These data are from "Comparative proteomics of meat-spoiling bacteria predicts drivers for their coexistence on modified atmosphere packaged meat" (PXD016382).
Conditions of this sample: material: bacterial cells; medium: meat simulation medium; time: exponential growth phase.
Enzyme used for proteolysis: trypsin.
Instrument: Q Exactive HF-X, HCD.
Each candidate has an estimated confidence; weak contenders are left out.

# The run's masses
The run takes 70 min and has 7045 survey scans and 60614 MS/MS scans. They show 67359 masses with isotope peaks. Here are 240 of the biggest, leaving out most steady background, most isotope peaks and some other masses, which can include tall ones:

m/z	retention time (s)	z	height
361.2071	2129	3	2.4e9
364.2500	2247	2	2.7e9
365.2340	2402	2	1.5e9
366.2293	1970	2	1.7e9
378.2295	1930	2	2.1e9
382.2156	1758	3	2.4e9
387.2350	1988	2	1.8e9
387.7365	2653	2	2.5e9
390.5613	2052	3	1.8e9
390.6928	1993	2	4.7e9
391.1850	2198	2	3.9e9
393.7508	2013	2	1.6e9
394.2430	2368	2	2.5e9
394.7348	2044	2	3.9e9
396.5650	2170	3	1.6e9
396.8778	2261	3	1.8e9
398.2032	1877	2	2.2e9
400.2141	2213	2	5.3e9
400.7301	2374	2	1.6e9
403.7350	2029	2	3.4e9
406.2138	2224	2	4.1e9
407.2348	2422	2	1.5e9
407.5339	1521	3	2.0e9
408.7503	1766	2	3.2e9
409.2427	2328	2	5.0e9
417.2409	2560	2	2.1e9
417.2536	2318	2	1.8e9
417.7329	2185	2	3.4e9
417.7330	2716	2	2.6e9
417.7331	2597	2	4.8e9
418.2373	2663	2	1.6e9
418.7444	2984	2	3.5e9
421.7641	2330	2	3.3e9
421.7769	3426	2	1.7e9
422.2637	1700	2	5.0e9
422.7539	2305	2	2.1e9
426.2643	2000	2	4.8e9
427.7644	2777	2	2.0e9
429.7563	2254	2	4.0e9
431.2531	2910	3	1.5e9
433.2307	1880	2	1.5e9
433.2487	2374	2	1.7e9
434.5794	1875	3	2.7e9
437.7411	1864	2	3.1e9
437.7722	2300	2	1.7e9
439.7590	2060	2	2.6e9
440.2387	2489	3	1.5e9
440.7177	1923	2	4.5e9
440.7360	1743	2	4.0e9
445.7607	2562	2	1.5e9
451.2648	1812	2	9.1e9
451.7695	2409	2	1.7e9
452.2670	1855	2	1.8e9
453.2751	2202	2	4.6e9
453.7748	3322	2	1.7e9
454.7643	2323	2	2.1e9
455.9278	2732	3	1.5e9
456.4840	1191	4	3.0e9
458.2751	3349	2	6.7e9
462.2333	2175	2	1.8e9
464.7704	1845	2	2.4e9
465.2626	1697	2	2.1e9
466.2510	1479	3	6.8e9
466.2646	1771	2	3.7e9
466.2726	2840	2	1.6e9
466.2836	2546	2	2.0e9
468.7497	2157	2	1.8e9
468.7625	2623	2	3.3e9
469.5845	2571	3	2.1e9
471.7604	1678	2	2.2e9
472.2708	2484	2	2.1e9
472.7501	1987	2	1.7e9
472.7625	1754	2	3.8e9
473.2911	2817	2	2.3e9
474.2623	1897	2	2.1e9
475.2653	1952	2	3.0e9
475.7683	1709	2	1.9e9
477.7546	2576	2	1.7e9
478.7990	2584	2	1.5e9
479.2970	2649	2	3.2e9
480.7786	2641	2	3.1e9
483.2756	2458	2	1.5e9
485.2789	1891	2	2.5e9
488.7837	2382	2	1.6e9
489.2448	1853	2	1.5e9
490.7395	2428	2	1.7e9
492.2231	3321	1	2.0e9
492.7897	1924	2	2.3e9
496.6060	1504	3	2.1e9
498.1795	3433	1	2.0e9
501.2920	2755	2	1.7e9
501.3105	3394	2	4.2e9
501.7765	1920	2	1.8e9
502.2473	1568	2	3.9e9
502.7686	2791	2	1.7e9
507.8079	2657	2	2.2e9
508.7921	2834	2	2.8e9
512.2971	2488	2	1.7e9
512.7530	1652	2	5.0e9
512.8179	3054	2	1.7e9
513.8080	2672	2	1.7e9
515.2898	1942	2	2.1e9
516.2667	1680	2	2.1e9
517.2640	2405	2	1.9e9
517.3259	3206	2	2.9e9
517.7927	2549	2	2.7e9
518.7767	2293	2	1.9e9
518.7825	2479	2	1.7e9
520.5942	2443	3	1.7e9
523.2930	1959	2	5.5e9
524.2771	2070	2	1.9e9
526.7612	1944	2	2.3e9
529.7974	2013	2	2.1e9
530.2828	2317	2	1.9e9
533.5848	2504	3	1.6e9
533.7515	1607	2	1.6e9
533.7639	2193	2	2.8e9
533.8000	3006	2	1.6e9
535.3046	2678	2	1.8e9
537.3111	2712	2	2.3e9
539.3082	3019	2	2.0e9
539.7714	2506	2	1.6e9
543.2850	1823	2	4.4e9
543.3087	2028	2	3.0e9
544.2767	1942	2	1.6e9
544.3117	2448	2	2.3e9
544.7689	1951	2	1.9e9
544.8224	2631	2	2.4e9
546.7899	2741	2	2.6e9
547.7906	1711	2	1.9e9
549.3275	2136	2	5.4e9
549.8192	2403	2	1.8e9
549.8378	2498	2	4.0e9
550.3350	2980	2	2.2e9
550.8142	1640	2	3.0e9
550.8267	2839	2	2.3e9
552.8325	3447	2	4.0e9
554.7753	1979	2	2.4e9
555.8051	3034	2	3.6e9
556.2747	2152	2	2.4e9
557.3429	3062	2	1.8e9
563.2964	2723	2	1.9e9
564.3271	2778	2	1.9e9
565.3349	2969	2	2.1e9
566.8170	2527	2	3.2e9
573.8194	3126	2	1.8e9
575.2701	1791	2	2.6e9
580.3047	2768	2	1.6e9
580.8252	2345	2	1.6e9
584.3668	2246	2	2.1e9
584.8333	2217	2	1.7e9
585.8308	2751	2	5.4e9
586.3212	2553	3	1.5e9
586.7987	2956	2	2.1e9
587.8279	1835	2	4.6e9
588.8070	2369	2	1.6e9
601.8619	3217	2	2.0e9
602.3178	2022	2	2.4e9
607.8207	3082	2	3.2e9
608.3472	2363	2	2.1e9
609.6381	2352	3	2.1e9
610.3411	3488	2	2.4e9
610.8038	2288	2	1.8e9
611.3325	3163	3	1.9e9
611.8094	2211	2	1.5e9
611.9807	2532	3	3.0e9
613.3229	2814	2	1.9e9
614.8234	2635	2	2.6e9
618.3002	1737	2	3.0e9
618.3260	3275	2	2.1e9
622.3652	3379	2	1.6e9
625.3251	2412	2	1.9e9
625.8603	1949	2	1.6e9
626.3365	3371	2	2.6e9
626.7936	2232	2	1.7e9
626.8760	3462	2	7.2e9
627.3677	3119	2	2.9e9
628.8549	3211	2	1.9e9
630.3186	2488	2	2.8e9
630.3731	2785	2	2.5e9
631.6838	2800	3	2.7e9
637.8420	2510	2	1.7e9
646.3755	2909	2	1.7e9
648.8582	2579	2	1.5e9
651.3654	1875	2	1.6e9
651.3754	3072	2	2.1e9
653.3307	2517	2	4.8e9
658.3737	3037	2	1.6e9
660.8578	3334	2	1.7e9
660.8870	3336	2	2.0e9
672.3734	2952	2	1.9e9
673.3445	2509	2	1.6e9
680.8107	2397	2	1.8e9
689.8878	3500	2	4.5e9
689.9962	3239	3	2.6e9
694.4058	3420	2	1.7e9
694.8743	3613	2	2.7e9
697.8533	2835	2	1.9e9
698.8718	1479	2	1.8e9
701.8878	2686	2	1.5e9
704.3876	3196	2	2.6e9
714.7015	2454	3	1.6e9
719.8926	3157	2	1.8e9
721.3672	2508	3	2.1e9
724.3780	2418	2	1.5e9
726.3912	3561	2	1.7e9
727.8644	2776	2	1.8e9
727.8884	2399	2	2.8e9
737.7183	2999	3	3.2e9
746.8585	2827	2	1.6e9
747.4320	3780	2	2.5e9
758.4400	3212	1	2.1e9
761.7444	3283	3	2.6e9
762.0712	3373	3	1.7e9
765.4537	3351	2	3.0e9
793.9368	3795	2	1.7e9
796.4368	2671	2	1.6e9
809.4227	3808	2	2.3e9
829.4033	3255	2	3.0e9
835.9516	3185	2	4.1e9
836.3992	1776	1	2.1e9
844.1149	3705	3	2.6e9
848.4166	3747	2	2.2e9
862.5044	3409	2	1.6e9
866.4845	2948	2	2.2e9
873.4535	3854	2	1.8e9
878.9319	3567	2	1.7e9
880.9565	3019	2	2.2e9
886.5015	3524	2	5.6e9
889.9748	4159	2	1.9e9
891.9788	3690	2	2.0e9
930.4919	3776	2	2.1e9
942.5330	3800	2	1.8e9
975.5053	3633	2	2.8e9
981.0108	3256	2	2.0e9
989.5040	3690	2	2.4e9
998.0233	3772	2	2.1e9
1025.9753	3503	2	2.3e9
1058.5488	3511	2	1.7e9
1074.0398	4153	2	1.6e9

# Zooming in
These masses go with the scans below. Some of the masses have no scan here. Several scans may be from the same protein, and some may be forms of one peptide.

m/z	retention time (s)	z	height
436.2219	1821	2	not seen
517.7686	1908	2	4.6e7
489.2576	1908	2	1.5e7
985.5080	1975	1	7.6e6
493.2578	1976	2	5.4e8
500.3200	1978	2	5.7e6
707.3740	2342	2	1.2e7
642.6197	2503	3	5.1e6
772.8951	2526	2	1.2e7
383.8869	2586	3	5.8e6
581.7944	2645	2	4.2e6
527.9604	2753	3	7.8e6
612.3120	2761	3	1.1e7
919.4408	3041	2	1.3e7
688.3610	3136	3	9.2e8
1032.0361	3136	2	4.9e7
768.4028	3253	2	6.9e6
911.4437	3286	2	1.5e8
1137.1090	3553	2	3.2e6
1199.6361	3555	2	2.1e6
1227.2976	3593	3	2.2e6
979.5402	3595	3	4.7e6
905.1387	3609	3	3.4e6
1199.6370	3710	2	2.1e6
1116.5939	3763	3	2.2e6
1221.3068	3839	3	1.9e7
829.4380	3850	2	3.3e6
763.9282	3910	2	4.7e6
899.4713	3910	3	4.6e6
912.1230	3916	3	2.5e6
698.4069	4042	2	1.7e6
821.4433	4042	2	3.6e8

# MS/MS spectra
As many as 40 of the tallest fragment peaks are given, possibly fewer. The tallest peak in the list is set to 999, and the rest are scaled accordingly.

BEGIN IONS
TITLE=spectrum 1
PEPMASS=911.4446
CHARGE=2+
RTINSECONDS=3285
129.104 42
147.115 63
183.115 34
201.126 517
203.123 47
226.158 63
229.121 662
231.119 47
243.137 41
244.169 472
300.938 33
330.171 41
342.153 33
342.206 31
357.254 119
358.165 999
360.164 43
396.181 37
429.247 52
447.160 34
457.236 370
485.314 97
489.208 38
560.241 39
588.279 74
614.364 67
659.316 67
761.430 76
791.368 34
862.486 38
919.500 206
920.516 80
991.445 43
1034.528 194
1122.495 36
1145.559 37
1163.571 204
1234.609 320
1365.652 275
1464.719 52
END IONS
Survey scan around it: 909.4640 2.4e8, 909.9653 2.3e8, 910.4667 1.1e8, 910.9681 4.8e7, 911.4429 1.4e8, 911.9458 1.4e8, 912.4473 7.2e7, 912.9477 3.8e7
Best candidate: DLEVMAEDGTFEQLPK, almost certain, 99%
From: Small ribosomal subunit protein uS2 (rpsB, A0A9Q3SYW6)
Identified fragments: 129.104: y1-H2O, 147.115: y1, 201.126: a2, 203.123: internal VM-CO, 226.158: y2-H2O, 229.121: b2, 231.119: internal VM, 243.137: internal LE, 244.169: y2, 330.171: a3, 342.153: internal EVM-H2O, 342.206: internal LEV, 357.254: y3, 358.165: b3, 360.164: internal EVM, 447.160: internal MAED, 457.236: b4, 485.314: y4, 588.279: b5, 614.364: y5, 659.316: b6, 761.430: y6, 919.500: y8, 1034.528: y9, 1145.559: y10-H2O, 1163.571: y10, 1234.609: y11, 1365.652: y12, 1464.719: y13

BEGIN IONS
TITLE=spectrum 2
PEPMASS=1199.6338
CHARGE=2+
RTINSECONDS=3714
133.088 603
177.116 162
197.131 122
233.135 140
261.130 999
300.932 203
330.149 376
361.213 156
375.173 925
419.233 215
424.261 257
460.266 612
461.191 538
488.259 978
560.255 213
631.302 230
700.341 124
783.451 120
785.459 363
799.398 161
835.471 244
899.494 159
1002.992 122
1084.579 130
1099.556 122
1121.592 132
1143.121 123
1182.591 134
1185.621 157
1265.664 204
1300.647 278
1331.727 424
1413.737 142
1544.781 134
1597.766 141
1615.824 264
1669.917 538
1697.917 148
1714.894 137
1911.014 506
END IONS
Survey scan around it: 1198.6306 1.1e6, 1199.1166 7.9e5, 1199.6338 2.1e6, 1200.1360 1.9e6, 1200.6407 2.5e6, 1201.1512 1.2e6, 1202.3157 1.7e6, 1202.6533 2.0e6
Best candidate: M(ox)LNIPVVAMIDTNANPEVVDVK, almost certain, 99%
From: Small ribosomal subunit protein uS2 (rpsB, A0A9Q3SYW6)
Identified fragments: 197.131: b2-CH4SO, 233.135: a2, 261.130: b2, 361.213: y3, 375.173: b3, 424.261: b4-CH4SO, 460.266: a4, 488.259: b4, 783.451: b7, 899.494: y8, 1084.579: y10, 1185.621: y11, 1300.647: y12, 1413.737: y13, 1544.781: y14, 1615.824: y15, 1714.894: y16, 1911.014: y18

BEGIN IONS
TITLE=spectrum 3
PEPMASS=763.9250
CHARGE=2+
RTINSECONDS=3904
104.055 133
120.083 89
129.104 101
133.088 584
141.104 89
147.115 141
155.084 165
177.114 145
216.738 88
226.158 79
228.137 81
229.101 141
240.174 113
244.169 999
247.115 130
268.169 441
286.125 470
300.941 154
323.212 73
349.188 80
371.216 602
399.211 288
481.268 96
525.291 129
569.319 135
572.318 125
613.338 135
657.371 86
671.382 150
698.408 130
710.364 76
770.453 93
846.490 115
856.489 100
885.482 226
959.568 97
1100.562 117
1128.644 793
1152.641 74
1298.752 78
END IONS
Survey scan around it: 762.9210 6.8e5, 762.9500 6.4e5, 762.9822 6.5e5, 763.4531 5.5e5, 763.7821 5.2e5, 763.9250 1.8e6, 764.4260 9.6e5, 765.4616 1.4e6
Best candidate: MPGLPDVLFVVDPK, almost certain, 99%
From: Small ribosomal subunit protein uS2 (rpsB, A0A9Q3SYW6)
Identified fragments: 104.055: imm M, 120.083: imm F, 129.104: y1-H2O, 147.115: y1, 155.084: internal PG, 226.158: y2-H2O, 229.101: b2, 244.169: y2, 268.169: internal PGL, 286.125: b3, 371.216: a4, 399.211: b4, 572.318: internal PDVLF, 671.382: internal PDVLFV, 698.408: y13²⁺, 710.364: b7, 1128.644: y10, 1298.752: y12

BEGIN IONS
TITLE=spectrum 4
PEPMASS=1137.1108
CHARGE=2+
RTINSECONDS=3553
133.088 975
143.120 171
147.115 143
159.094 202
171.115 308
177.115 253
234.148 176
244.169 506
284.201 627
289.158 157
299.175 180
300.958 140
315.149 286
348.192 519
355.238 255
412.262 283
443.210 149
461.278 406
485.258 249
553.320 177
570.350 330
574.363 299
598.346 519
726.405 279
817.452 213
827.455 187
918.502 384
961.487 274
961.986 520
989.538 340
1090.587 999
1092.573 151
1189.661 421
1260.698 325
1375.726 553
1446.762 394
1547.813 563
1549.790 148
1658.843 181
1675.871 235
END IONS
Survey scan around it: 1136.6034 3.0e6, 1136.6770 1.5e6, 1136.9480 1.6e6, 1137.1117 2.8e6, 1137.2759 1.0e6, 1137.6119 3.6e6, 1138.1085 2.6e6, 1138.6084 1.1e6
Best candidate: AVLAGWQTADAVTATNELLNSK, almost certain, 99%
From: LacI family DNA-binding transcriptional regulator (C122C_0862, A0A9Q3XUH7)
Identified fragments: 143.120: a2, 147.115: y1, 159.094: imm W, 171.115: b2, 234.148: y2, 284.201: b3, 315.149: internal WQ, 348.192: y3, 355.238: b4, 412.262: b5, 443.210: internal AGWQ, 461.278: y4, 570.350: a6, 574.363: y5, 598.346: b6, 726.405: b7, 817.452: y7, 827.455: b8, 918.502: y8, 989.538: y9, 1090.587: y10, 1189.661: y11, 1260.698: y12, 1375.726: y13, 1446.762: y14, 1547.813: y15, 1658.843: y16-NH3, 1675.871: y16

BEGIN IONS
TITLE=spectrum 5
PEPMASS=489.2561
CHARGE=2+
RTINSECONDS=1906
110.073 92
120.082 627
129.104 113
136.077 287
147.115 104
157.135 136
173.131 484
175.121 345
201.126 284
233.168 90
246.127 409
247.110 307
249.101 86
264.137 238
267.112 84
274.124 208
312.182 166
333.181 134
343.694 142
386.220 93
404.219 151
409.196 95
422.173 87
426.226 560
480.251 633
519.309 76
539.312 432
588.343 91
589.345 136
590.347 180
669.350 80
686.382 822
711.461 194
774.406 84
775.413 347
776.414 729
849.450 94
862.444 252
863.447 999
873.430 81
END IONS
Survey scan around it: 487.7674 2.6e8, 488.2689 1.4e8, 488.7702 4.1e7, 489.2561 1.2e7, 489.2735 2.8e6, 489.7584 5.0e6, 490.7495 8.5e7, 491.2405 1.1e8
Best candidate: QYFINHR, almost certain, 99%
From: Small ribosomal subunit protein uS2 (rpsB, A0A9Q3SYW6)
Identified fragments: 110.073: imm H, 120.082: imm F, 136.077: imm Y, 175.121: y1, 264.137: a2, 274.124: b2-H2O, 312.182: y2, 343.694: y5²⁺, 409.196: y3-NH3, 422.173: b3-NH3, 426.226: y3, 480.251: precursor-H2O²⁺, 539.312: y4, 669.350: y5-NH3, 686.382: y5, 849.450: y6

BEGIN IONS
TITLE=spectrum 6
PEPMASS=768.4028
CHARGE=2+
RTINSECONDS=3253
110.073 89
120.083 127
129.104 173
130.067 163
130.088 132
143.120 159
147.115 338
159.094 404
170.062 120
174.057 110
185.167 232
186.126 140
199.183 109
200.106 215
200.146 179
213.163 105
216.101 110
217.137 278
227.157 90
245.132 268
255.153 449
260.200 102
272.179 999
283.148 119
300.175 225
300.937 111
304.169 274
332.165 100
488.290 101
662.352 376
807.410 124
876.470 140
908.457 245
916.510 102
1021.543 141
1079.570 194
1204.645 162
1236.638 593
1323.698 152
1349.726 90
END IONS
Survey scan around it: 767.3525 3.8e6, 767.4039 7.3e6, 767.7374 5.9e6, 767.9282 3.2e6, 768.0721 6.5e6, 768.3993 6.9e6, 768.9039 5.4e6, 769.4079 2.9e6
Best candidate: WLGGTLTNW(diox)NTIK, highly likely, 85%
From: Small ribosomal subunit protein uS2 (rpsB, A0A9Q3SYW6)
Identified fragments: 129.104: y1-H2O, 130.088: y1-NH3, 147.115: y1, 159.094: imm W, 216.101: internal TN, 260.200: y2, 272.179: a2, 300.175: b2, 807.410: y6, 908.457: y7, 1021.543: y8, 1236.638: y11, 1349.726: y12

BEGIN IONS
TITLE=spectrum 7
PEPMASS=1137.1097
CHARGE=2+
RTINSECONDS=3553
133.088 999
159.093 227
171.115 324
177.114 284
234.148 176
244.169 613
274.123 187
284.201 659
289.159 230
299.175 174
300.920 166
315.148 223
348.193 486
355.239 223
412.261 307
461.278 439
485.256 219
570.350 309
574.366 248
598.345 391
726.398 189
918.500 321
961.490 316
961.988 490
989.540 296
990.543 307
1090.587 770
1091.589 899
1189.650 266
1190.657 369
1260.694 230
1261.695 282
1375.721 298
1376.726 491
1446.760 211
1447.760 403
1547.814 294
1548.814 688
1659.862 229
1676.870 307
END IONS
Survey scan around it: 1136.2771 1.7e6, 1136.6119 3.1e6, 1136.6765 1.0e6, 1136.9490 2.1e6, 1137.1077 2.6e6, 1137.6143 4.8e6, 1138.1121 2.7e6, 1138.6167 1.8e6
The same precursor as scan 4 and at about the same time. Shared peaks include that scan's y8, y9, y10, y11, y12, y13, y14 and y15.
Best candidate: AVLAGWQTADAVTATNELLNSK, almost certain, 99%
From: LacI family DNA-binding transcriptional regulator (C122C_0862, A0A9Q3XUH7)
Identified fragments: 159.093: imm W, 171.115: b2, 234.148: y2, 284.201: b3, 315.148: internal WQ, 348.193: y3, 355.239: b4, 412.261: b5, 461.278: y4, 570.350: a6, 574.366: y5, 598.345: b6, 726.398: b7, 918.500: y8, 989.540: y9, 990.543: y9 13C, 1090.587: y10, 1091.589: y10 13C, 1189.650: y11, 1190.657: y11 13C, 1260.694: y12, 1261.695: y12 13C, 1375.721: y13, 1376.726: y13 13C, 1446.760: y14, 1547.814: y15

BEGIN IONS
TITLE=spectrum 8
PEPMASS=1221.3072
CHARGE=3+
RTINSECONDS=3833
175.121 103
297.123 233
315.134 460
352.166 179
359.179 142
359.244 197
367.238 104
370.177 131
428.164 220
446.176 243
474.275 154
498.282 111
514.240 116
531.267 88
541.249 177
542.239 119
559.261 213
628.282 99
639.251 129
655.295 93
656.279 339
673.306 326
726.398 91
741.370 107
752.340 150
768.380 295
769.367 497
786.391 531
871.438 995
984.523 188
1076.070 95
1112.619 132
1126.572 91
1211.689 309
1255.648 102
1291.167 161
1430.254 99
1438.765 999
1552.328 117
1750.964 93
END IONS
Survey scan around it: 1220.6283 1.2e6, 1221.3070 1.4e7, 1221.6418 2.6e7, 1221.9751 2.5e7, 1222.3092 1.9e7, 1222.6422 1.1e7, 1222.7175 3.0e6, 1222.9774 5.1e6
Best candidate: EANMLNIPVVAMIDTNANPEVVDVKIPANDDAIR, almost certain, 99%
From: Small ribosomal subunit protein uS2 (rpsB, A0A9Q3SYW6)
Identified fragments: 175.121: y1, 297.123: b3-H2O, 315.134: b3, 359.179: internal NML, 359.244: y3, 367.238: internal PVVA, 428.164: b4-H2O, 446.176: b4, 474.275: y4, 498.282: internal PVVAM, 531.267: a5, 541.249: b5-H2O, 542.239: b5-NH3, 559.261: b5, 655.295: b6-H2O, 656.279: b6-NH3, 673.306: b6, 768.380: b7-H2O, 769.367: b7-NH3, 786.391: b7, 871.438: y8, 984.523: y9, 1076.070: y20²⁺, 1112.619: y10, 1211.689: y11, 1255.648: y23²⁺, 1291.167: y24²⁺, 1430.254: y27-NH3²⁺, 1438.765: y27²⁺, 1552.328: y29²⁺, 1750.964: y16

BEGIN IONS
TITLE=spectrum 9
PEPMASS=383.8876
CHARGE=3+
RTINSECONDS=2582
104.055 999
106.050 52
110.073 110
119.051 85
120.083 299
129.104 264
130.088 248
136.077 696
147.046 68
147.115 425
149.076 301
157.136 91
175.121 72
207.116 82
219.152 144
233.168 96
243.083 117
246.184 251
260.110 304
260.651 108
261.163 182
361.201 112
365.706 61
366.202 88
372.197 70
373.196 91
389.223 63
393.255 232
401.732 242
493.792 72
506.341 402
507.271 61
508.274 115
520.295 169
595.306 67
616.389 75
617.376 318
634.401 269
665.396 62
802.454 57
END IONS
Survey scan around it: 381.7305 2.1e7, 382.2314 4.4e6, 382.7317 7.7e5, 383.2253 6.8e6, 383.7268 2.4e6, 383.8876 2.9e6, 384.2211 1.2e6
Best candidate: YAIHELYLK, almost certain, 99%
From: LacI family DNA-binding transcriptional regulator (C122C_0862, A0A9Q3XUH7)
Identified fragments: 110.073: imm H, 129.104: y1-H2O, 130.088: y1-NH3, 136.077: imm Y, 147.115: y1, 207.116: a2, 401.732: y6²⁺, 493.792: y8²⁺, 665.396: y5, 802.454: y6

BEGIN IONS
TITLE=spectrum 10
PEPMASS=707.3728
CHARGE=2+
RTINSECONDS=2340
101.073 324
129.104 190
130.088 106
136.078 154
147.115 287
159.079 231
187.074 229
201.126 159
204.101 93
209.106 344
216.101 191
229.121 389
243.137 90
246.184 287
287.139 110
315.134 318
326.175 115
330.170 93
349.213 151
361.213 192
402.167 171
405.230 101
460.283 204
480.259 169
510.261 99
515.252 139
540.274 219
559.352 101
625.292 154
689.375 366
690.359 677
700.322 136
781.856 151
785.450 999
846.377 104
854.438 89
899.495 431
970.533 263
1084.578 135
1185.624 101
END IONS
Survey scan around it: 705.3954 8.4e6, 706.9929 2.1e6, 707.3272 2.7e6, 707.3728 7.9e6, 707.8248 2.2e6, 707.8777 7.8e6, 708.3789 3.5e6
Against scan 2, this peptide measures about 984.52 Da lighter. Recurring here: that scan's y3, y8, y10 and y11.
Best candidate: IDTNANPEVVDVK, almost certain, 99%
From: Small ribosomal subunit protein uS2 (rpsB, A0A9Q3SYW6)
Identified fragments: 129.104: y1-H2O, 130.088: y1-NH3, 147.115: y1, 201.126: a2, 216.101: internal TN, 229.121: b2, 246.184: y2, 287.139: internal TNA, 326.175: internal PEV, 330.170: b3, 361.213: y3, 402.167: internal DTNA, 460.283: y4, 515.252: b5, 540.274: internal PEVVD, 559.352: y5, 785.450: y7, 899.495: y8, 970.533: y9, 1084.578: y10, 1185.624: y11

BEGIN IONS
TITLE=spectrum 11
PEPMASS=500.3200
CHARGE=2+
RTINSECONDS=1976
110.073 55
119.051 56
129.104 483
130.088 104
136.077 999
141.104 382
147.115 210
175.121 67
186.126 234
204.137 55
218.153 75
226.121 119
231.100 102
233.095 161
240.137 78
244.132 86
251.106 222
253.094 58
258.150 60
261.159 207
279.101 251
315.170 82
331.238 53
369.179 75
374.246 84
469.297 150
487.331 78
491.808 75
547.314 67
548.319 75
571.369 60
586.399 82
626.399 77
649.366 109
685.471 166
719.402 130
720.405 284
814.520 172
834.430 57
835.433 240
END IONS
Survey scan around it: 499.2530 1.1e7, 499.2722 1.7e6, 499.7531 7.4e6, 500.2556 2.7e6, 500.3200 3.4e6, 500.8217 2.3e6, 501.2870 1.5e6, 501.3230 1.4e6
Best candidate: (cam)-KEVVLLNK, about even, 55%; or K(cam)EVVLLNK, less likely, 20%
The fragments leave the site open.
From: Small ribosomal subunit protein uS2 (rpsB, A0A9Q3SYW6), if the peptide is right
Identified fragments (first sequence): 129.104: y1-H2O, 130.088: y1-NH3, 147.115: y1, 186.126: b1, 244.132: y2-NH3, 261.159: y2, 315.170: b2, 374.246: y3, 487.331: y4, 491.808: precursor-NH3²⁺, 586.399: y5, 626.399: b5, 685.471: y6, 814.520: y7

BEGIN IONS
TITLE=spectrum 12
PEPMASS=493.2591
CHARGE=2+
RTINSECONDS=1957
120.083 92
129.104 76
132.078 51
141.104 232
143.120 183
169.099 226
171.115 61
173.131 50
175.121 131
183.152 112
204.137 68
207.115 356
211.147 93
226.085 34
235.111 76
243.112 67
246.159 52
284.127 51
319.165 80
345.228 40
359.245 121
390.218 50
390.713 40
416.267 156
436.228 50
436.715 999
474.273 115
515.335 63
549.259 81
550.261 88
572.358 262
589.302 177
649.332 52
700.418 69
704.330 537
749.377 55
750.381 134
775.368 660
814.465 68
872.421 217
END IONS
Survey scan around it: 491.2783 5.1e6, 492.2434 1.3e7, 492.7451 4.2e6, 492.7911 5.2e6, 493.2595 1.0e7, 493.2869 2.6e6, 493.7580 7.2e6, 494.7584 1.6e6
Relative to scan 8, this peptide measures about 2676.40 Da lighter. Shared peaks include scan 8's y1, y3 and y4.
Best candidate: IPAN(deam)DDAIR, almost certain, 99%
From: Small ribosomal subunit protein uS2 (rpsB, A0A9Q3SYW6)
Identified fragments: 141.104: internal PA-CO, 169.099: internal PA, 175.121: y1, 183.152: a2, 211.147: b2, 284.127: internal PAN(deam), 359.245: y3, 436.715: y8²⁺, 474.273: y4, 589.302: y5, 704.330: y6, 775.368: y7, 872.421: y8

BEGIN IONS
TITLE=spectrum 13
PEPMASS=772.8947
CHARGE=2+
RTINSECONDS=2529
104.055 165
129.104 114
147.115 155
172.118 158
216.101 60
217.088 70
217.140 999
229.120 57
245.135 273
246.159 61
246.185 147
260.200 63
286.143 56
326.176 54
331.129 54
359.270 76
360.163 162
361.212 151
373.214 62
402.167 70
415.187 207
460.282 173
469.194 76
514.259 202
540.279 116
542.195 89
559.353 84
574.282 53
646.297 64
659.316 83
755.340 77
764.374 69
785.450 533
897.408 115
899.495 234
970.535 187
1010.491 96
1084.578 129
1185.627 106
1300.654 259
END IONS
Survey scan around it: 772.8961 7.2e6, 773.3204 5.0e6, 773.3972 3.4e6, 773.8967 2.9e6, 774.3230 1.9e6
Compared with scan 10, the neutral mass is about 131.04 Da heavier. Shared peaks include scan 10's y3, y4, y5, y7, y8, y9, y10 and y11. Shifted by that mass: that scan's b2 to 360.163 (b3 here), b5 to 646.297 (b6 here).
Best candidate: MIDTNANPEVVDVK, almost certain, 99%
From: Small ribosomal subunit protein uS2 (rpsB, A0A9Q3SYW6)
Identified fragments: 104.055: imm M, 129.104: y1-H2O, 147.115: y1, 216.101: internal TN, 217.140: a2, 229.120: internal ID, 245.135: b2, 246.185: y2, 326.176: internal PEV, 331.129: internal DTN, 360.163: b3, 361.212: y3, 402.167: internal DTNA, 460.282: y4, 559.353: y5, 646.297: b6, 785.450: y7, 899.495: y8, 970.535: y9, 1084.578: y10, 1185.627: y11, 1300.654: y12

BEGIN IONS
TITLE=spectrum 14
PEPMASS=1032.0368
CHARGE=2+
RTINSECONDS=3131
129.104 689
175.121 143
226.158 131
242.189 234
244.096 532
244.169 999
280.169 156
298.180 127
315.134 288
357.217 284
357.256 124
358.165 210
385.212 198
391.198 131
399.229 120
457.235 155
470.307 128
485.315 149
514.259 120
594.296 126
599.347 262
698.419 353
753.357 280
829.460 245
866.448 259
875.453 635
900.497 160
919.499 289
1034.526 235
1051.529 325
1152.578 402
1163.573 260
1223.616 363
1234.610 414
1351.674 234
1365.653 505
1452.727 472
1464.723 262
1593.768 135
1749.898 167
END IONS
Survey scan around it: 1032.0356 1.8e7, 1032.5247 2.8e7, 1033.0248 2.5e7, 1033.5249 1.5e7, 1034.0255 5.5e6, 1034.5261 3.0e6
Relative to scan 1, the neutral mass is about 241.18 Da heavier. Recurring here: scan 1's y3, y4, y8, y9, y10, y11, y12 and y13. Moved by the same mass: that scan's b2 to 470.307 (b4 here), b3 to 599.347 (b5 here), b4 to 698.419 (b6 here), b5 to 829.460 (b7 here), b6 to 900.497 (b8 here).
Best candidate: LKDLEVMAEDGTFEQLPK, almost certain, 99%
From: Small ribosomal subunit protein uS2 (rpsB, A0A9Q3SYW6)
Identified fragments: 129.104: y1-H2O, 226.158: y2-H2O, 242.189: b2, 244.169: y2, 357.217: b3, 357.256: y3, 358.165: internal DLE, 457.235: internal DLEV, 470.307: b4, 485.315: y4, 599.347: b5, 698.419: b6, 829.460: b7, 900.497: b8, 919.499: y8, 1034.526: y9, 1163.573: y10, 1234.610: y11, 1365.653: y12, 1464.723: y13, 1593.768: y14

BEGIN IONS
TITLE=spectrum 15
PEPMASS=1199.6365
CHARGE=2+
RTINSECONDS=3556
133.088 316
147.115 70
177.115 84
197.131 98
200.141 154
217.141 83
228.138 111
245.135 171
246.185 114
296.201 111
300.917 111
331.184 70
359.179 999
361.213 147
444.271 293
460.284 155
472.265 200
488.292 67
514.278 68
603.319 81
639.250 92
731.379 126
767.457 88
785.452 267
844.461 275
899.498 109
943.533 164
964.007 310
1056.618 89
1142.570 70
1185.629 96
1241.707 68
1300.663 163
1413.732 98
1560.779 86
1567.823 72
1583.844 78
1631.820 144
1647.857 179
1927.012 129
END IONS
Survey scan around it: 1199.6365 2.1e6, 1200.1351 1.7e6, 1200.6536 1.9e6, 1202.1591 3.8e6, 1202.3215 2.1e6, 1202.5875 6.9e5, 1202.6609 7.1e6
The same precursor as scan 2, but 3 min earlier. A modification may sit on another residue here, which would move the fragments between the two sites. The peaks in common include that scan's y3, y8, y11, y12 and y13.
Best candidate: MLNIPVVAM(ox)IDTNANPEVVDVK, almost certain, 99%
From: Small ribosomal subunit protein uS2 (rpsB, A0A9Q3SYW6)
Identified fragments: 147.115: y1, 197.131: internal PV, 200.141: internal LN-CO, 217.141: a2, 228.138: internal LN, 245.135: b2, 246.185: y2, 296.201: internal PVV, 331.184: a3, 359.179: b3, 361.213: y3, 444.271: a4, 460.284: y4, 472.265: b4, 514.278: internal PVVAM(ox), 767.457: b7, 785.452: y7, 899.498: y8, 964.007: y18²⁺, 1185.629: y11, 1300.663: y12, 1413.732: y13, 1560.779: y14, 1567.823: y15-CH4SO, 1631.820: y15, 1927.012: y18

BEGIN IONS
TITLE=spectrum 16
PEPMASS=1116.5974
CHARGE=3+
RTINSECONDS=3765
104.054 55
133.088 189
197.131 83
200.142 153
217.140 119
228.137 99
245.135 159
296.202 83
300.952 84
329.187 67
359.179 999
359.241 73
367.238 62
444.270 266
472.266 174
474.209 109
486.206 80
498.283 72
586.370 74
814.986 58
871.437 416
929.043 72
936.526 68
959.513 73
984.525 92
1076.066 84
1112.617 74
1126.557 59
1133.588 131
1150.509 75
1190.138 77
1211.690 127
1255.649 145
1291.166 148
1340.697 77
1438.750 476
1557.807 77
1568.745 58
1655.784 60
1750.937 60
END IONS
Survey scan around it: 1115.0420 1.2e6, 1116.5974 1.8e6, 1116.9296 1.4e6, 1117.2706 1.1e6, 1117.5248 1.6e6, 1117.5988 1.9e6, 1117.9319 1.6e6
Compared with scan 8, the neutral mass is about 314.13 Da lighter. The peaks in common include that scan's y9, y10, y11, y16, y20²⁺, y23²⁺, y24²⁺ and y27²⁺. Shifted by that mass: scan 8's b5 to 245.135 (b2 here), b6 to 359.179 (b3 here), b7 to 472.266 (b4 here).
Best candidate: MLNIPVVAMIDTNANPEVVDVKIPANDDAIR, highly likely, 90%
From: Small ribosomal subunit protein uS2 (rpsB, A0A9Q3SYW6)
Identified fragments: 104.054: imm M, 197.131: internal PV, 200.142: internal LN-CO, 217.140: a2, 228.137: internal LN, 245.135: b2, 296.202: internal PVV, 359.179: b3, 359.241: y3, 367.238: internal PVVA, 444.270: a4, 472.266: b4, 498.283: internal PVVAM, 871.437: y8, 959.513: y18-H2O²⁺, 984.525: y9, 1076.066: y20²⁺, 1112.617: y10, 1133.588: y21²⁺, 1190.138: y22²⁺, 1211.690: y11, 1255.649: y23²⁺, 1291.166: y24²⁺, 1340.697: y25²⁺, 1438.750: y27²⁺, 1750.937: y16

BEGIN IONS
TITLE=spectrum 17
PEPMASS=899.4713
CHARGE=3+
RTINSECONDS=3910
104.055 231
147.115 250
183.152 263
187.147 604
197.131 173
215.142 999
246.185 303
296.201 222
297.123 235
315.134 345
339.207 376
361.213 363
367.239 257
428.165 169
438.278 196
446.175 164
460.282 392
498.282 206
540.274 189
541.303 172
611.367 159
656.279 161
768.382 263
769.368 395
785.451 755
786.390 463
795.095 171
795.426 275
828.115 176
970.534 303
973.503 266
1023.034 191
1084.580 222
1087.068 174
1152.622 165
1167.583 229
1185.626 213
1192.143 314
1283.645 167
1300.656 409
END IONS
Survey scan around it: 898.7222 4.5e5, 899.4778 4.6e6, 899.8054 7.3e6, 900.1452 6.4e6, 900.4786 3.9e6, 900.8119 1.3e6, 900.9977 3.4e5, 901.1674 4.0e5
Compared with scan 8, this peptide measures about 965.51 Da lighter. Recurring here: scan 8's b3, b4 and b7. Shifted by that mass: scan 8's y10 to 147.115 (y1 here), y11 to 246.185 (y2 here), y16 to 785.451 (y7 here).
Best candidate: EANMLNIPVVAMIDTNANPEVVDVK, almost certain, 99%
From: Small ribosomal subunit protein uS2 (rpsB, A0A9Q3SYW6)
Identified fragments: 104.055: imm M, 147.115: y1, 197.131: internal PV, 246.185: y2, 296.201: internal PVV, 297.123: b3-H2O, 315.134: b3, 361.213: y3, 367.239: internal PVVA, 428.165: b4-H2O, 438.278: internal LNIP, 446.175: b4, 460.282: y4, 498.282: internal PVVAM, 540.274: internal PEVVD, 611.367: internal PVVAMI, 656.279: b6-NH3, 768.382: b7-H2O, 769.368: b7-NH3, 785.451: y7, 786.390: b7, 970.534: y9, 1084.580: y10, 1152.622: b11, 1185.626: y11, 1300.656: y12

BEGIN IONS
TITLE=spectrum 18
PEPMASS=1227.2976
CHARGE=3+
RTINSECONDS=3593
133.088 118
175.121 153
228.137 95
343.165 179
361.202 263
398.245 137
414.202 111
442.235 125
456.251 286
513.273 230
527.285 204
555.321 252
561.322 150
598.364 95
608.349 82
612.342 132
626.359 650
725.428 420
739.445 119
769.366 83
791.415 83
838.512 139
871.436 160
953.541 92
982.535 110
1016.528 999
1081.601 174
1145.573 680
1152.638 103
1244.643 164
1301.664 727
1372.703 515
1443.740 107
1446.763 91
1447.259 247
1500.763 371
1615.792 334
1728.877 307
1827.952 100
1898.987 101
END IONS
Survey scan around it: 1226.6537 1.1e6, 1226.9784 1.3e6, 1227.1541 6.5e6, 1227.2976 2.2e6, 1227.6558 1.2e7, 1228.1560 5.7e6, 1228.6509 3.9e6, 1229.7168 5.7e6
Best candidate: no peptide assigned

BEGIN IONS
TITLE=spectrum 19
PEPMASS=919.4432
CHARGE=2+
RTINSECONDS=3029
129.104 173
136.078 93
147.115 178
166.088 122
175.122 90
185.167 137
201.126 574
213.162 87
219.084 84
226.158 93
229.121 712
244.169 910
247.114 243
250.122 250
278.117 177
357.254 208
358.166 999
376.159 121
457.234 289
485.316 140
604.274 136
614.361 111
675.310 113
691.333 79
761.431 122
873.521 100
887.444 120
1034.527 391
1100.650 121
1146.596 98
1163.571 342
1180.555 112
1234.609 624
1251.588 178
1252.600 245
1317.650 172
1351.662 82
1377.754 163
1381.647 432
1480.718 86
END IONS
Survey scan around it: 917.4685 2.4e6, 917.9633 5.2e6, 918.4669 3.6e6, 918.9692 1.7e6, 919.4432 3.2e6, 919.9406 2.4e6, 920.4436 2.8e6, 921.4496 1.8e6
Compared with scan 1, the neutral mass is about 16.00 Da heavier. The peaks in common include that scan's y2, y3, y4, y5, y6, y9, y10 and y11. Moved by the same mass: that scan's b5 to 604.274, b6 to 675.310, y12 to 1381.647, y13 to 1480.718.
Best candidate: DLEVM(ox)AEDGTFEQLPK, almost certain, 99%
From: Small ribosomal subunit protein uS2 (rpsB, A0A9Q3SYW6)
Identified fragments: 129.104: y1-H2O, 147.115: y1, 201.126: a2, 219.084: internal M(ox)A, 226.158: y2-H2O, 229.121: b2, 244.169: y2, 247.114: internal VM(ox), 357.254: y3, 358.166: b3, 376.159: internal EVM(ox), 457.234: b4, 485.316: y4, 604.274: b5, 614.361: y5, 675.310: b6, 691.333: y12²⁺, 761.431: y6, 887.444: precursor-CH4SO²⁺, 1034.527: y9, 1163.571: y10, 1234.609: y11, 1317.650: y12-CH4SO, 1381.647: y12, 1480.718: y13

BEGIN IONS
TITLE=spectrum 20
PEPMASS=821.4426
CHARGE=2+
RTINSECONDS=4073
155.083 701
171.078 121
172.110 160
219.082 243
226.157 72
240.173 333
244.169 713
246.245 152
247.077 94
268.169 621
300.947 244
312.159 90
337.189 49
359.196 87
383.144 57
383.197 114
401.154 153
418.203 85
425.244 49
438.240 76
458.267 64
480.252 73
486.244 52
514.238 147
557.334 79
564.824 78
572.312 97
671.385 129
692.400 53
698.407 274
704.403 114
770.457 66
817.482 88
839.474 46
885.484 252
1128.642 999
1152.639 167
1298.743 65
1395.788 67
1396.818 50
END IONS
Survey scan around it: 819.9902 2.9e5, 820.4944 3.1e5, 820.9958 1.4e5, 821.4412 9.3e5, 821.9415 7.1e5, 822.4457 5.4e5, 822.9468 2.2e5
Against scan 3, the neutral mass is about 115.04 Da heavier. Recurring here: scan 3's y2, y10, y12 and y13²⁺. Moved by the same mass: that scan's b3 to 401.154 (b4 here), b4 to 514.238 (b5 here).
Best candidate: DMPGLPDVLFVVDPK, almost certain, 99%
From: Small ribosomal subunit protein uS2 (rpsB, A0A9Q3SYW6)
Identified fragments: 155.083: internal PG, 219.082: a2, 226.157: y2-H2O, 244.169: y2, 247.077: b2, 268.169: internal PGL, 312.159: internal PDV, 359.196: y3, 383.144: b4-H2O, 383.197: internal GLPD, 401.154: b4, 425.244: internal LPDV, 458.267: y4, 480.252: internal PGLPD, 486.244: a5, 514.238: b5, 557.334: y5, 564.824: y10²⁺, 572.312: internal PDVLF, 671.385: internal PDVLFV, 698.407: y13²⁺, 704.403: y6, 817.482: y7, 1128.642: y10, 1298.743: y12, 1395.788: y13

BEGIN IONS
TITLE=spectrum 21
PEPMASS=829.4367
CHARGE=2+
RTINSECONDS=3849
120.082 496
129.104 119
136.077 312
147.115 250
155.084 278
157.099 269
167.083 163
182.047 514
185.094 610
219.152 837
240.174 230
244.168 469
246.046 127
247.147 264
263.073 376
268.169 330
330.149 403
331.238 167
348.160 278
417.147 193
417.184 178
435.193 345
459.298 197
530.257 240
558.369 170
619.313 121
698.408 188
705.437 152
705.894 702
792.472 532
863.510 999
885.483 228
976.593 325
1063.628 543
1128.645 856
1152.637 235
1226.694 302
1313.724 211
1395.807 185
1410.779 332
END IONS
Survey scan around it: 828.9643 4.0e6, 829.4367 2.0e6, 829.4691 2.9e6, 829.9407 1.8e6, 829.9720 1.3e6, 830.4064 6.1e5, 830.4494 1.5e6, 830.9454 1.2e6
Against scan 20, this peptide measures about 15.99 Da heavier. Shared peaks include scan 20's y2, y10, y13 and y13²⁺. Shifted by that mass: scan 20's b2 to 263.073, b4 to 417.147.
Best candidate: DM(ox)PGLPDVLFVVDPK, highly likely, 90%
From: Small ribosomal subunit protein uS2 (rpsB, A0A9Q3SYW6)
Identified fragments: 120.082: imm F, 129.104: y1-H2O, 147.115: y1, 244.168: y2, 263.073: b2, 268.169: internal PGL, 417.147: b4, 698.408: y13²⁺, 1128.645: y10, 1395.807: y13
Probable co-eluting peptide: FVPSYSIASFVQAIK, 2+, precursor 828.97. Ions: 247.147: b2, 331.238: y3, 459.298: y4, 558.369: y5, 705.437: y6, 792.472: y7, 863.510: y8, 976.593: y9, 1063.628: y10, 1226.694: y11, 1313.724: y12, 1410.779: y13

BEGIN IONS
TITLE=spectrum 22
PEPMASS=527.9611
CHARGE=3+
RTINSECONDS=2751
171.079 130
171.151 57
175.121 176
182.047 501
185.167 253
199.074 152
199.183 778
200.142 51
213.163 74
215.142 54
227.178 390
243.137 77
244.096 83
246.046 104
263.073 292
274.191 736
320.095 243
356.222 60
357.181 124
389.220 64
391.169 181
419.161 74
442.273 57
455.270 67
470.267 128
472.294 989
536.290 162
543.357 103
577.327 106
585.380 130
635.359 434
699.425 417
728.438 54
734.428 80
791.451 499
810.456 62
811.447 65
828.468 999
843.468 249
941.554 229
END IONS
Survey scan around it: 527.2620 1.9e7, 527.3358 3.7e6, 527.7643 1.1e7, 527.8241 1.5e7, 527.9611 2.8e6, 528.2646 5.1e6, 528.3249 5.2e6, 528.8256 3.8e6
Best candidate: LVHVDGVDAVTTDLK, about even, 60%
From: LacI family DNA-binding transcriptional regulator (C122C_0862, A0A9Q3XUH7), if the peptide is right
Identified fragments: 185.167: a2, 213.163: b2, 577.327: y5

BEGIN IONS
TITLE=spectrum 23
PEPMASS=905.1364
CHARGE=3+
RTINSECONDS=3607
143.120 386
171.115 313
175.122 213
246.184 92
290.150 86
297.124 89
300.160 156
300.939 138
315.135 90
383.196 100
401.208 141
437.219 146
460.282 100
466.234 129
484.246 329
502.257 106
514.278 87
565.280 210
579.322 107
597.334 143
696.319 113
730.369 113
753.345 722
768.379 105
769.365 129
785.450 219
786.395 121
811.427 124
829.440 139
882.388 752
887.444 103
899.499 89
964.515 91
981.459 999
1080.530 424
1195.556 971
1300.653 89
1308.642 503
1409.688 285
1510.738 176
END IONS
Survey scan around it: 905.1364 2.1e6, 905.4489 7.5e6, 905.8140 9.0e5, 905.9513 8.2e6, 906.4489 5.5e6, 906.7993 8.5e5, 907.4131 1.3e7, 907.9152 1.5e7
Best candidate: EANMLNIPVVAM(ox)IDTNANPEVVDVK as its M+1 isotope, highly likely, 90%
From: Small ribosomal subunit protein uS2 (rpsB, A0A9Q3SYW6)
Identified fragments: 246.184: y2, 297.124: b3-H2O, 315.135: b3, 460.282: y4, 768.379: b7-H2O, 769.365: b7-NH3, 785.450: y7, 786.395: b7, 899.499: y8, 964.515: b9-H2O, 1300.653: y12, 1510.738: b14-NH3

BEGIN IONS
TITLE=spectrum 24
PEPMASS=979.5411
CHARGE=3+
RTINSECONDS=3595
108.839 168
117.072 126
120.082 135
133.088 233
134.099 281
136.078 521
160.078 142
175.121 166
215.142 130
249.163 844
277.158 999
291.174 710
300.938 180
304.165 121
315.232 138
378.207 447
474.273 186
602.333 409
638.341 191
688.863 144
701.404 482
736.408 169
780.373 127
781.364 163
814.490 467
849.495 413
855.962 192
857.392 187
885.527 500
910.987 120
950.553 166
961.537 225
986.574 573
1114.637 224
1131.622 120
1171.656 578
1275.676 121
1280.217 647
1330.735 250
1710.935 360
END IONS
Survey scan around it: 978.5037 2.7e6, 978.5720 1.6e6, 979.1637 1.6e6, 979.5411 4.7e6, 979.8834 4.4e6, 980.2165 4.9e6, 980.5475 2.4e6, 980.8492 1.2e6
Best candidate: YLTPSLTTVHIPAEEIGQTALVQAVER, almost certain, 99%
From: LacI family DNA-binding transcriptional regulator (C122C_0862, A0A9Q3XUH7)
Identified fragments: 136.078: imm Y, 175.121: y1, 215.142: internal LT, 249.163: a2, 277.158: b2, 304.165: y2, 378.207: b3, 474.273: y4, 602.333: y5, 701.404: y6, 814.490: y7, 855.962: y16²⁺, 885.527: y8, 986.574: y9, 1114.637: y10, 1131.622: y21²⁺, 1171.656: y11, 1280.217: y24²⁺, 1330.735: y25²⁺, 1710.935: y16

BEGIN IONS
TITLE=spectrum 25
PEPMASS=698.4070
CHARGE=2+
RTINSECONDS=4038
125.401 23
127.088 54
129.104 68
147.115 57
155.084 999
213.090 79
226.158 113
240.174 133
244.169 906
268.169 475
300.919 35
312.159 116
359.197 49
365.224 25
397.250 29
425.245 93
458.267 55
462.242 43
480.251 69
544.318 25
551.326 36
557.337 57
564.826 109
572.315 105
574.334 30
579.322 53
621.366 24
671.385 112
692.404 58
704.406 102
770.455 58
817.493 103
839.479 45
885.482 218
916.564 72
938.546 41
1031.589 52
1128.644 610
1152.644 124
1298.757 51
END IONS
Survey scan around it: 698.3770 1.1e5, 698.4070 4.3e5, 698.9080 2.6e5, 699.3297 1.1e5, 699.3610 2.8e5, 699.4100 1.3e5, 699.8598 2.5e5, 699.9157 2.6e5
Compared with scan 3, the neutral mass is about 131.04 Da lighter. The peaks in common include scan 3's y1, y2, y10 and y12. Moved by the same mass: scan 3's b3 to 155.084 (b2 here), b4 to 268.169 (b3 here), b7 to 579.322 (b6 here).
Best candidate: PGLPDVLFVVDPK, almost certain, 99%
From: Small ribosomal subunit protein uS2 (rpsB, A0A9Q3SYW6)
Identified fragments: 127.088: a2, 129.104: y1-H2O, 147.115: y1, 155.084: b2, 213.090: internal PD, 226.158: y2-H2O, 240.174: a3, 244.169: y2, 268.169: b3, 312.159: internal PDV, 359.197: y3, 365.224: b4, 425.245: internal LPDV, 458.267: y4, 462.242: b5-H2O, 480.251: b5, 551.326: a6, 557.337: y5, 564.826: y10²⁺, 572.315: internal PDVLF, 579.322: b6, 621.366: y11²⁺, 671.385: internal PDVLFV, 692.404: b7, 704.406: y6, 817.493: y7, 839.479: b8, 916.564: y8, 938.546: b9, 1031.589: y9, 1128.644: y10, 1152.644: b11, 1298.757: y12

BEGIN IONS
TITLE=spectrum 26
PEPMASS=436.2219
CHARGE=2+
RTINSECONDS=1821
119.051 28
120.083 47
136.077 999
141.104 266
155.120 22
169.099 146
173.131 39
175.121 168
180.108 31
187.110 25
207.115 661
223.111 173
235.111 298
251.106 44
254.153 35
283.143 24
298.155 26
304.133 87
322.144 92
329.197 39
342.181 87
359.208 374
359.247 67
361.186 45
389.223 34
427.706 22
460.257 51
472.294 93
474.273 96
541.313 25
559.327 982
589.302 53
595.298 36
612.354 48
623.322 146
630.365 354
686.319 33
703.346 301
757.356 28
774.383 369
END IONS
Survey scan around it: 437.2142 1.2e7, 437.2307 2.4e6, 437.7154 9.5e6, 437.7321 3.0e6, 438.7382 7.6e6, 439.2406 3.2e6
Relative to scan 8, this peptide measures about 2790.47 Da lighter. Shared peaks include that scan's y1, y3 and y4.
Best candidate: PANDDAIR, almost certain, 99%
From: Small ribosomal subunit protein uS2 (rpsB, A0A9Q3SYW6)
Identified fragments: 141.104: a2, 169.099: b2, 175.121: y1, 283.143: b3, 359.247: y3, 427.706: precursor-NH3²⁺, 474.273: y4, 589.302: y5, 686.319: y6-NH3, 703.346: y6, 757.356: y7-NH3, 774.383: y7

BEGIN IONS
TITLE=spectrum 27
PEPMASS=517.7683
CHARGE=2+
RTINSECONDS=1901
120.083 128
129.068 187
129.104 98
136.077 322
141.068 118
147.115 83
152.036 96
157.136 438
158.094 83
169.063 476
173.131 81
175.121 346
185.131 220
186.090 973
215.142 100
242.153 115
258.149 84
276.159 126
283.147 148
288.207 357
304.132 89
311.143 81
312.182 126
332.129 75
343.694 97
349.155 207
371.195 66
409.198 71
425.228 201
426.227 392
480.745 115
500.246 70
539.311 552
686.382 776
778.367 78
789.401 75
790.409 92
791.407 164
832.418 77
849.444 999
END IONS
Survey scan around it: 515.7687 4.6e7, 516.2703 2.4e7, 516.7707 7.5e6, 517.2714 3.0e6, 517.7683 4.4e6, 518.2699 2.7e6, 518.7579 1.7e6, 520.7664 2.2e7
Relative to scan 5, the neutral mass is about 57.02 Da heavier. The two peak together, so the shorter may have broken off the longer in the ion source. The peaks in common include scan 5's y1, y2, y3, y4, y5, y5²⁺ and y6.
Best candidate: GQYFINHR, almost certain, 99%
From: Small ribosomal subunit protein uS2 (rpsB, A0A9Q3SYW6)
Identified fragments: 120.083: imm F, 136.077: imm Y, 158.094: a2, 169.063: b2-NH3, 175.121: y1, 186.090: b2, 283.147: internal YF-CO, 311.143: internal YF, 312.182: y2, 332.129: b3-NH3, 343.694: y5²⁺, 349.155: b3, 409.198: y3-NH3, 425.228: y6²⁺, 426.227: y3, 480.745: y7-NH3²⁺, 539.311: y4, 686.382: y5, 832.418: y6-NH3, 849.444: y6

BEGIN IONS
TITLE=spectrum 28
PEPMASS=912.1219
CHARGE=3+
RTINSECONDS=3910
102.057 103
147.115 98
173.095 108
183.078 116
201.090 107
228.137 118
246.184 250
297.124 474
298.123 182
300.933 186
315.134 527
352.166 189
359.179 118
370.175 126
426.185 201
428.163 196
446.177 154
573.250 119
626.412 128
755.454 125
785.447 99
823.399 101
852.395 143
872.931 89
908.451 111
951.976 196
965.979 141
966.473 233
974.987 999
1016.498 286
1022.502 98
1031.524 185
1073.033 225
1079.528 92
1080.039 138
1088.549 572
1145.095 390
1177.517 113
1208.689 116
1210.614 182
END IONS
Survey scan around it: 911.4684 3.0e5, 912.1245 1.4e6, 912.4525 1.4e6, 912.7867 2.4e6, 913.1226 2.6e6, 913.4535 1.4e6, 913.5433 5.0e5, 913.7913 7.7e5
Best candidate: EANMLNIPVVAMIDTNANPEVVDVK with a calcium ion in place of two protons (+37.947 Da) (unlocalised), about even, 40%
From: Small ribosomal subunit protein uS2 (rpsB, A0A9Q3SYW6), if the peptide is right
Identified fragments: 102.057: a1, 147.115: y1, 173.095: a2, 183.078: b2-H2O, 201.090: b2, 228.137: internal LN, 246.184: y2, 297.124: b3-H2O, 315.134: b3, 359.179: internal NML, 428.163: b4-H2O, 446.177: b4, 785.447: y7, 965.979: y18-H2O²⁺, 966.473: y18-NH3²⁺, 974.987: y18²⁺, 1031.524: y19²⁺, 1080.039: y20-NH3²⁺, 1088.549: y20²⁺, 1145.095: y21²⁺, 1210.614: y22²⁺

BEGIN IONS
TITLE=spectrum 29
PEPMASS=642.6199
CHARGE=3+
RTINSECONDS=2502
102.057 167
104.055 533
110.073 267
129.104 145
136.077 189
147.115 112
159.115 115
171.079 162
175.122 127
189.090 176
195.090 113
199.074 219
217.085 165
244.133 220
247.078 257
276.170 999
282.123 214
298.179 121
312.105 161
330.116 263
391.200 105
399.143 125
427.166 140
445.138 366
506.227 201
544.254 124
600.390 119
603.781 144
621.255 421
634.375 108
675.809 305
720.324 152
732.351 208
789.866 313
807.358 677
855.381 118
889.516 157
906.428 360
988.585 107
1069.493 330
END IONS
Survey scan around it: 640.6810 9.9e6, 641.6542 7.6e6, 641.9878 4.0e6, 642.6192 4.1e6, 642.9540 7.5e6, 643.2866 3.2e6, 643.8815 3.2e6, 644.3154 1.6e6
Best candidate: ESMDLSGHYVSVDDDTR, almost certain, 99%
From: LacI family DNA-binding transcriptional regulator (C122C_0862, A0A9Q3XUH7)
Identified fragments: 102.057: a1, 104.055: imm M, 110.073: imm H, 136.077: imm Y, 175.122: y1, 189.090: a2, 195.090: internal GH, 199.074: b2-H2O, 217.085: b2, 247.078: internal MD, 276.170: y2, 282.123: internal SGH, 330.116: b3-H2O, 391.200: y3, 506.227: y4, 603.781: y10²⁺, 621.255: y5, 675.809: y12²⁺, 720.324: y6, 732.351: y13²⁺, 789.866: y14²⁺, 807.358: y7, 855.381: y15²⁺, 906.428: y8, 1069.493: y9

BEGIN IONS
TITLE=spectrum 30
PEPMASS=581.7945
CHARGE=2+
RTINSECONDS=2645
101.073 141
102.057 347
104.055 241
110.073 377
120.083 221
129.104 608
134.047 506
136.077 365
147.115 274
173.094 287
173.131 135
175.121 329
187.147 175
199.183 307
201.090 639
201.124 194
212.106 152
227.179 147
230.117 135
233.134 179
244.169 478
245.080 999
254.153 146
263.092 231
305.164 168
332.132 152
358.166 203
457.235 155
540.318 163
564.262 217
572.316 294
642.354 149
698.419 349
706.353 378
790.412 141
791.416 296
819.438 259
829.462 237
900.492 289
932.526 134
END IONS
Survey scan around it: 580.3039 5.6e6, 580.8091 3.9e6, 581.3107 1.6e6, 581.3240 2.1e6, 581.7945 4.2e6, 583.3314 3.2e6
Against scan 14, this peptide measures about 900.48 Da lighter. Shared peaks include scan 14's b6, b7 and b8. Moved by the same mass: that scan's y9 to 134.047 (y1 here), y10 to 263.092 (y2 here).
Best candidate: LKDLEVMAED, more likely than not, 75%
From: Small ribosomal subunit protein uS2 (rpsB, A0A9Q3SYW6), if the peptide is right
Identified fragments: 102.057: imm E, 104.055: imm M, 134.047: y1, 245.080: y2-H2O, 263.092: y2, 332.132: internal MAE, 358.166: internal DLE, 457.235: internal DLEV, 698.419: b6, 829.462: b7, 900.492: b8

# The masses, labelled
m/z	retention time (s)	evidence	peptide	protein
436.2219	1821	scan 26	PANDDAIR	rpsB
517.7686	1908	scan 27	GQYFINHR	rpsB
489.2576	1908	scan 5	QYFINHR	rpsB
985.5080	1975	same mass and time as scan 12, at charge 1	IPAN(deam)DDAIR	rpsB
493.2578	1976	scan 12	IPAN(deam)DDAIR	rpsB
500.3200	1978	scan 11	(cam)-KEVVLLNK (uncertain)	rpsB, if the peptide is right
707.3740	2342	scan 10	IDTNANPEVVDVK	rpsB
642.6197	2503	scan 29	ESMDLSGHYVSVDDDTR	LacI family DNA-binding transcriptional regulator (A0A9Q3XUH7)
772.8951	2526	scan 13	MIDTNANPEVVDVK	rpsB
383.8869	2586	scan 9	YAIHELYLK	LacI family DNA-binding transcriptional regulator (A0A9Q3XUH7)
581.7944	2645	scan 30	LKDLEVMAED (uncertain)	rpsB, if the peptide is right
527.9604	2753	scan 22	LVHVDGVDAVTTDLK (uncertain)	LacI family DNA-binding transcriptional regulator (A0A9Q3XUH7), if the peptide is right
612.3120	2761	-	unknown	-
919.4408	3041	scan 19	DLEVM(ox)AEDGTFEQLPK	rpsB
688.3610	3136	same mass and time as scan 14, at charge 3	LKDLEVMAEDGTFEQLPK	rpsB
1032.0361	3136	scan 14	LKDLEVMAEDGTFEQLPK	rpsB
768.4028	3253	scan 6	WLGGTLTNW(diox)NTIK	rpsB
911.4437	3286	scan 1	DLEVMAEDGTFEQLPK	rpsB
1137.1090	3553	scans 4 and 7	AVLAGWQTADAVTATNELLNSK	LacI family DNA-binding transcriptional regulator (A0A9Q3XUH7)
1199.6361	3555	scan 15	MLNIPVVAM(ox)IDTNANPEVVDVK	rpsB
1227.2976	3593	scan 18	unknown	-
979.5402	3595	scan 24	YLTPSLTTVHIPAEEIGQTALVQAVER	LacI family DNA-binding transcriptional regulator (A0A9Q3XUH7)
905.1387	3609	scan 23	EANMLNIPVVAM(ox)IDTNANPEVVDVK as its M+1 isotope	rpsB
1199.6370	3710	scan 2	M(ox)LNIPVVAMIDTNANPEVVDVK	rpsB
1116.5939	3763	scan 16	MLNIPVVAMIDTNANPEVVDVKIPANDDAIR	rpsB
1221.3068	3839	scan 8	EANMLNIPVVAMIDTNANPEVVDVKIPANDDAIR	rpsB
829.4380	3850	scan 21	DM(ox)PGLPDVLFVVDPK	rpsB
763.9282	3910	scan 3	MPGLPDVLFVVDPK	rpsB
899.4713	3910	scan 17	EANMLNIPVVAMIDTNANPEVVDVK	rpsB
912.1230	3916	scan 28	EANMLNIPVVAMIDTNANPEVVDVK + a calcium ion in place of two protons (+37.947 Da) (site open) (only a guess)	rpsB, if the peptide is right
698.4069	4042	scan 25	PGLPDVLFVVDPK	rpsB
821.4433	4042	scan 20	DMPGLPDVLFVVDPK	rpsB

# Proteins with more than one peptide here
- Scans 1, 2, 3, 5, 6, 8, 10, 12, 13, 14, 15, 16, 17, 19, 20, 21, 23, 25, 26 and 27: 16 peptides of Small ribosomal subunit protein uS2 (rpsB, A0A9Q3SYW6). These scans cover residues 88-108, 114-131, 153-167 and 175-208 of its 258 residues. Scans 11, 28 and 30 may belong here too.
- Scans 4, 7, 9, 24 and 29: 4 peptides of LacI family DNA-binding transcriptional regulator (C122C_0862, A0A9Q3XUH7). These scans cover residues 127-135, 186-202, 219-240 and 281-307 of its 332 residues. Scan 22 may belong here too.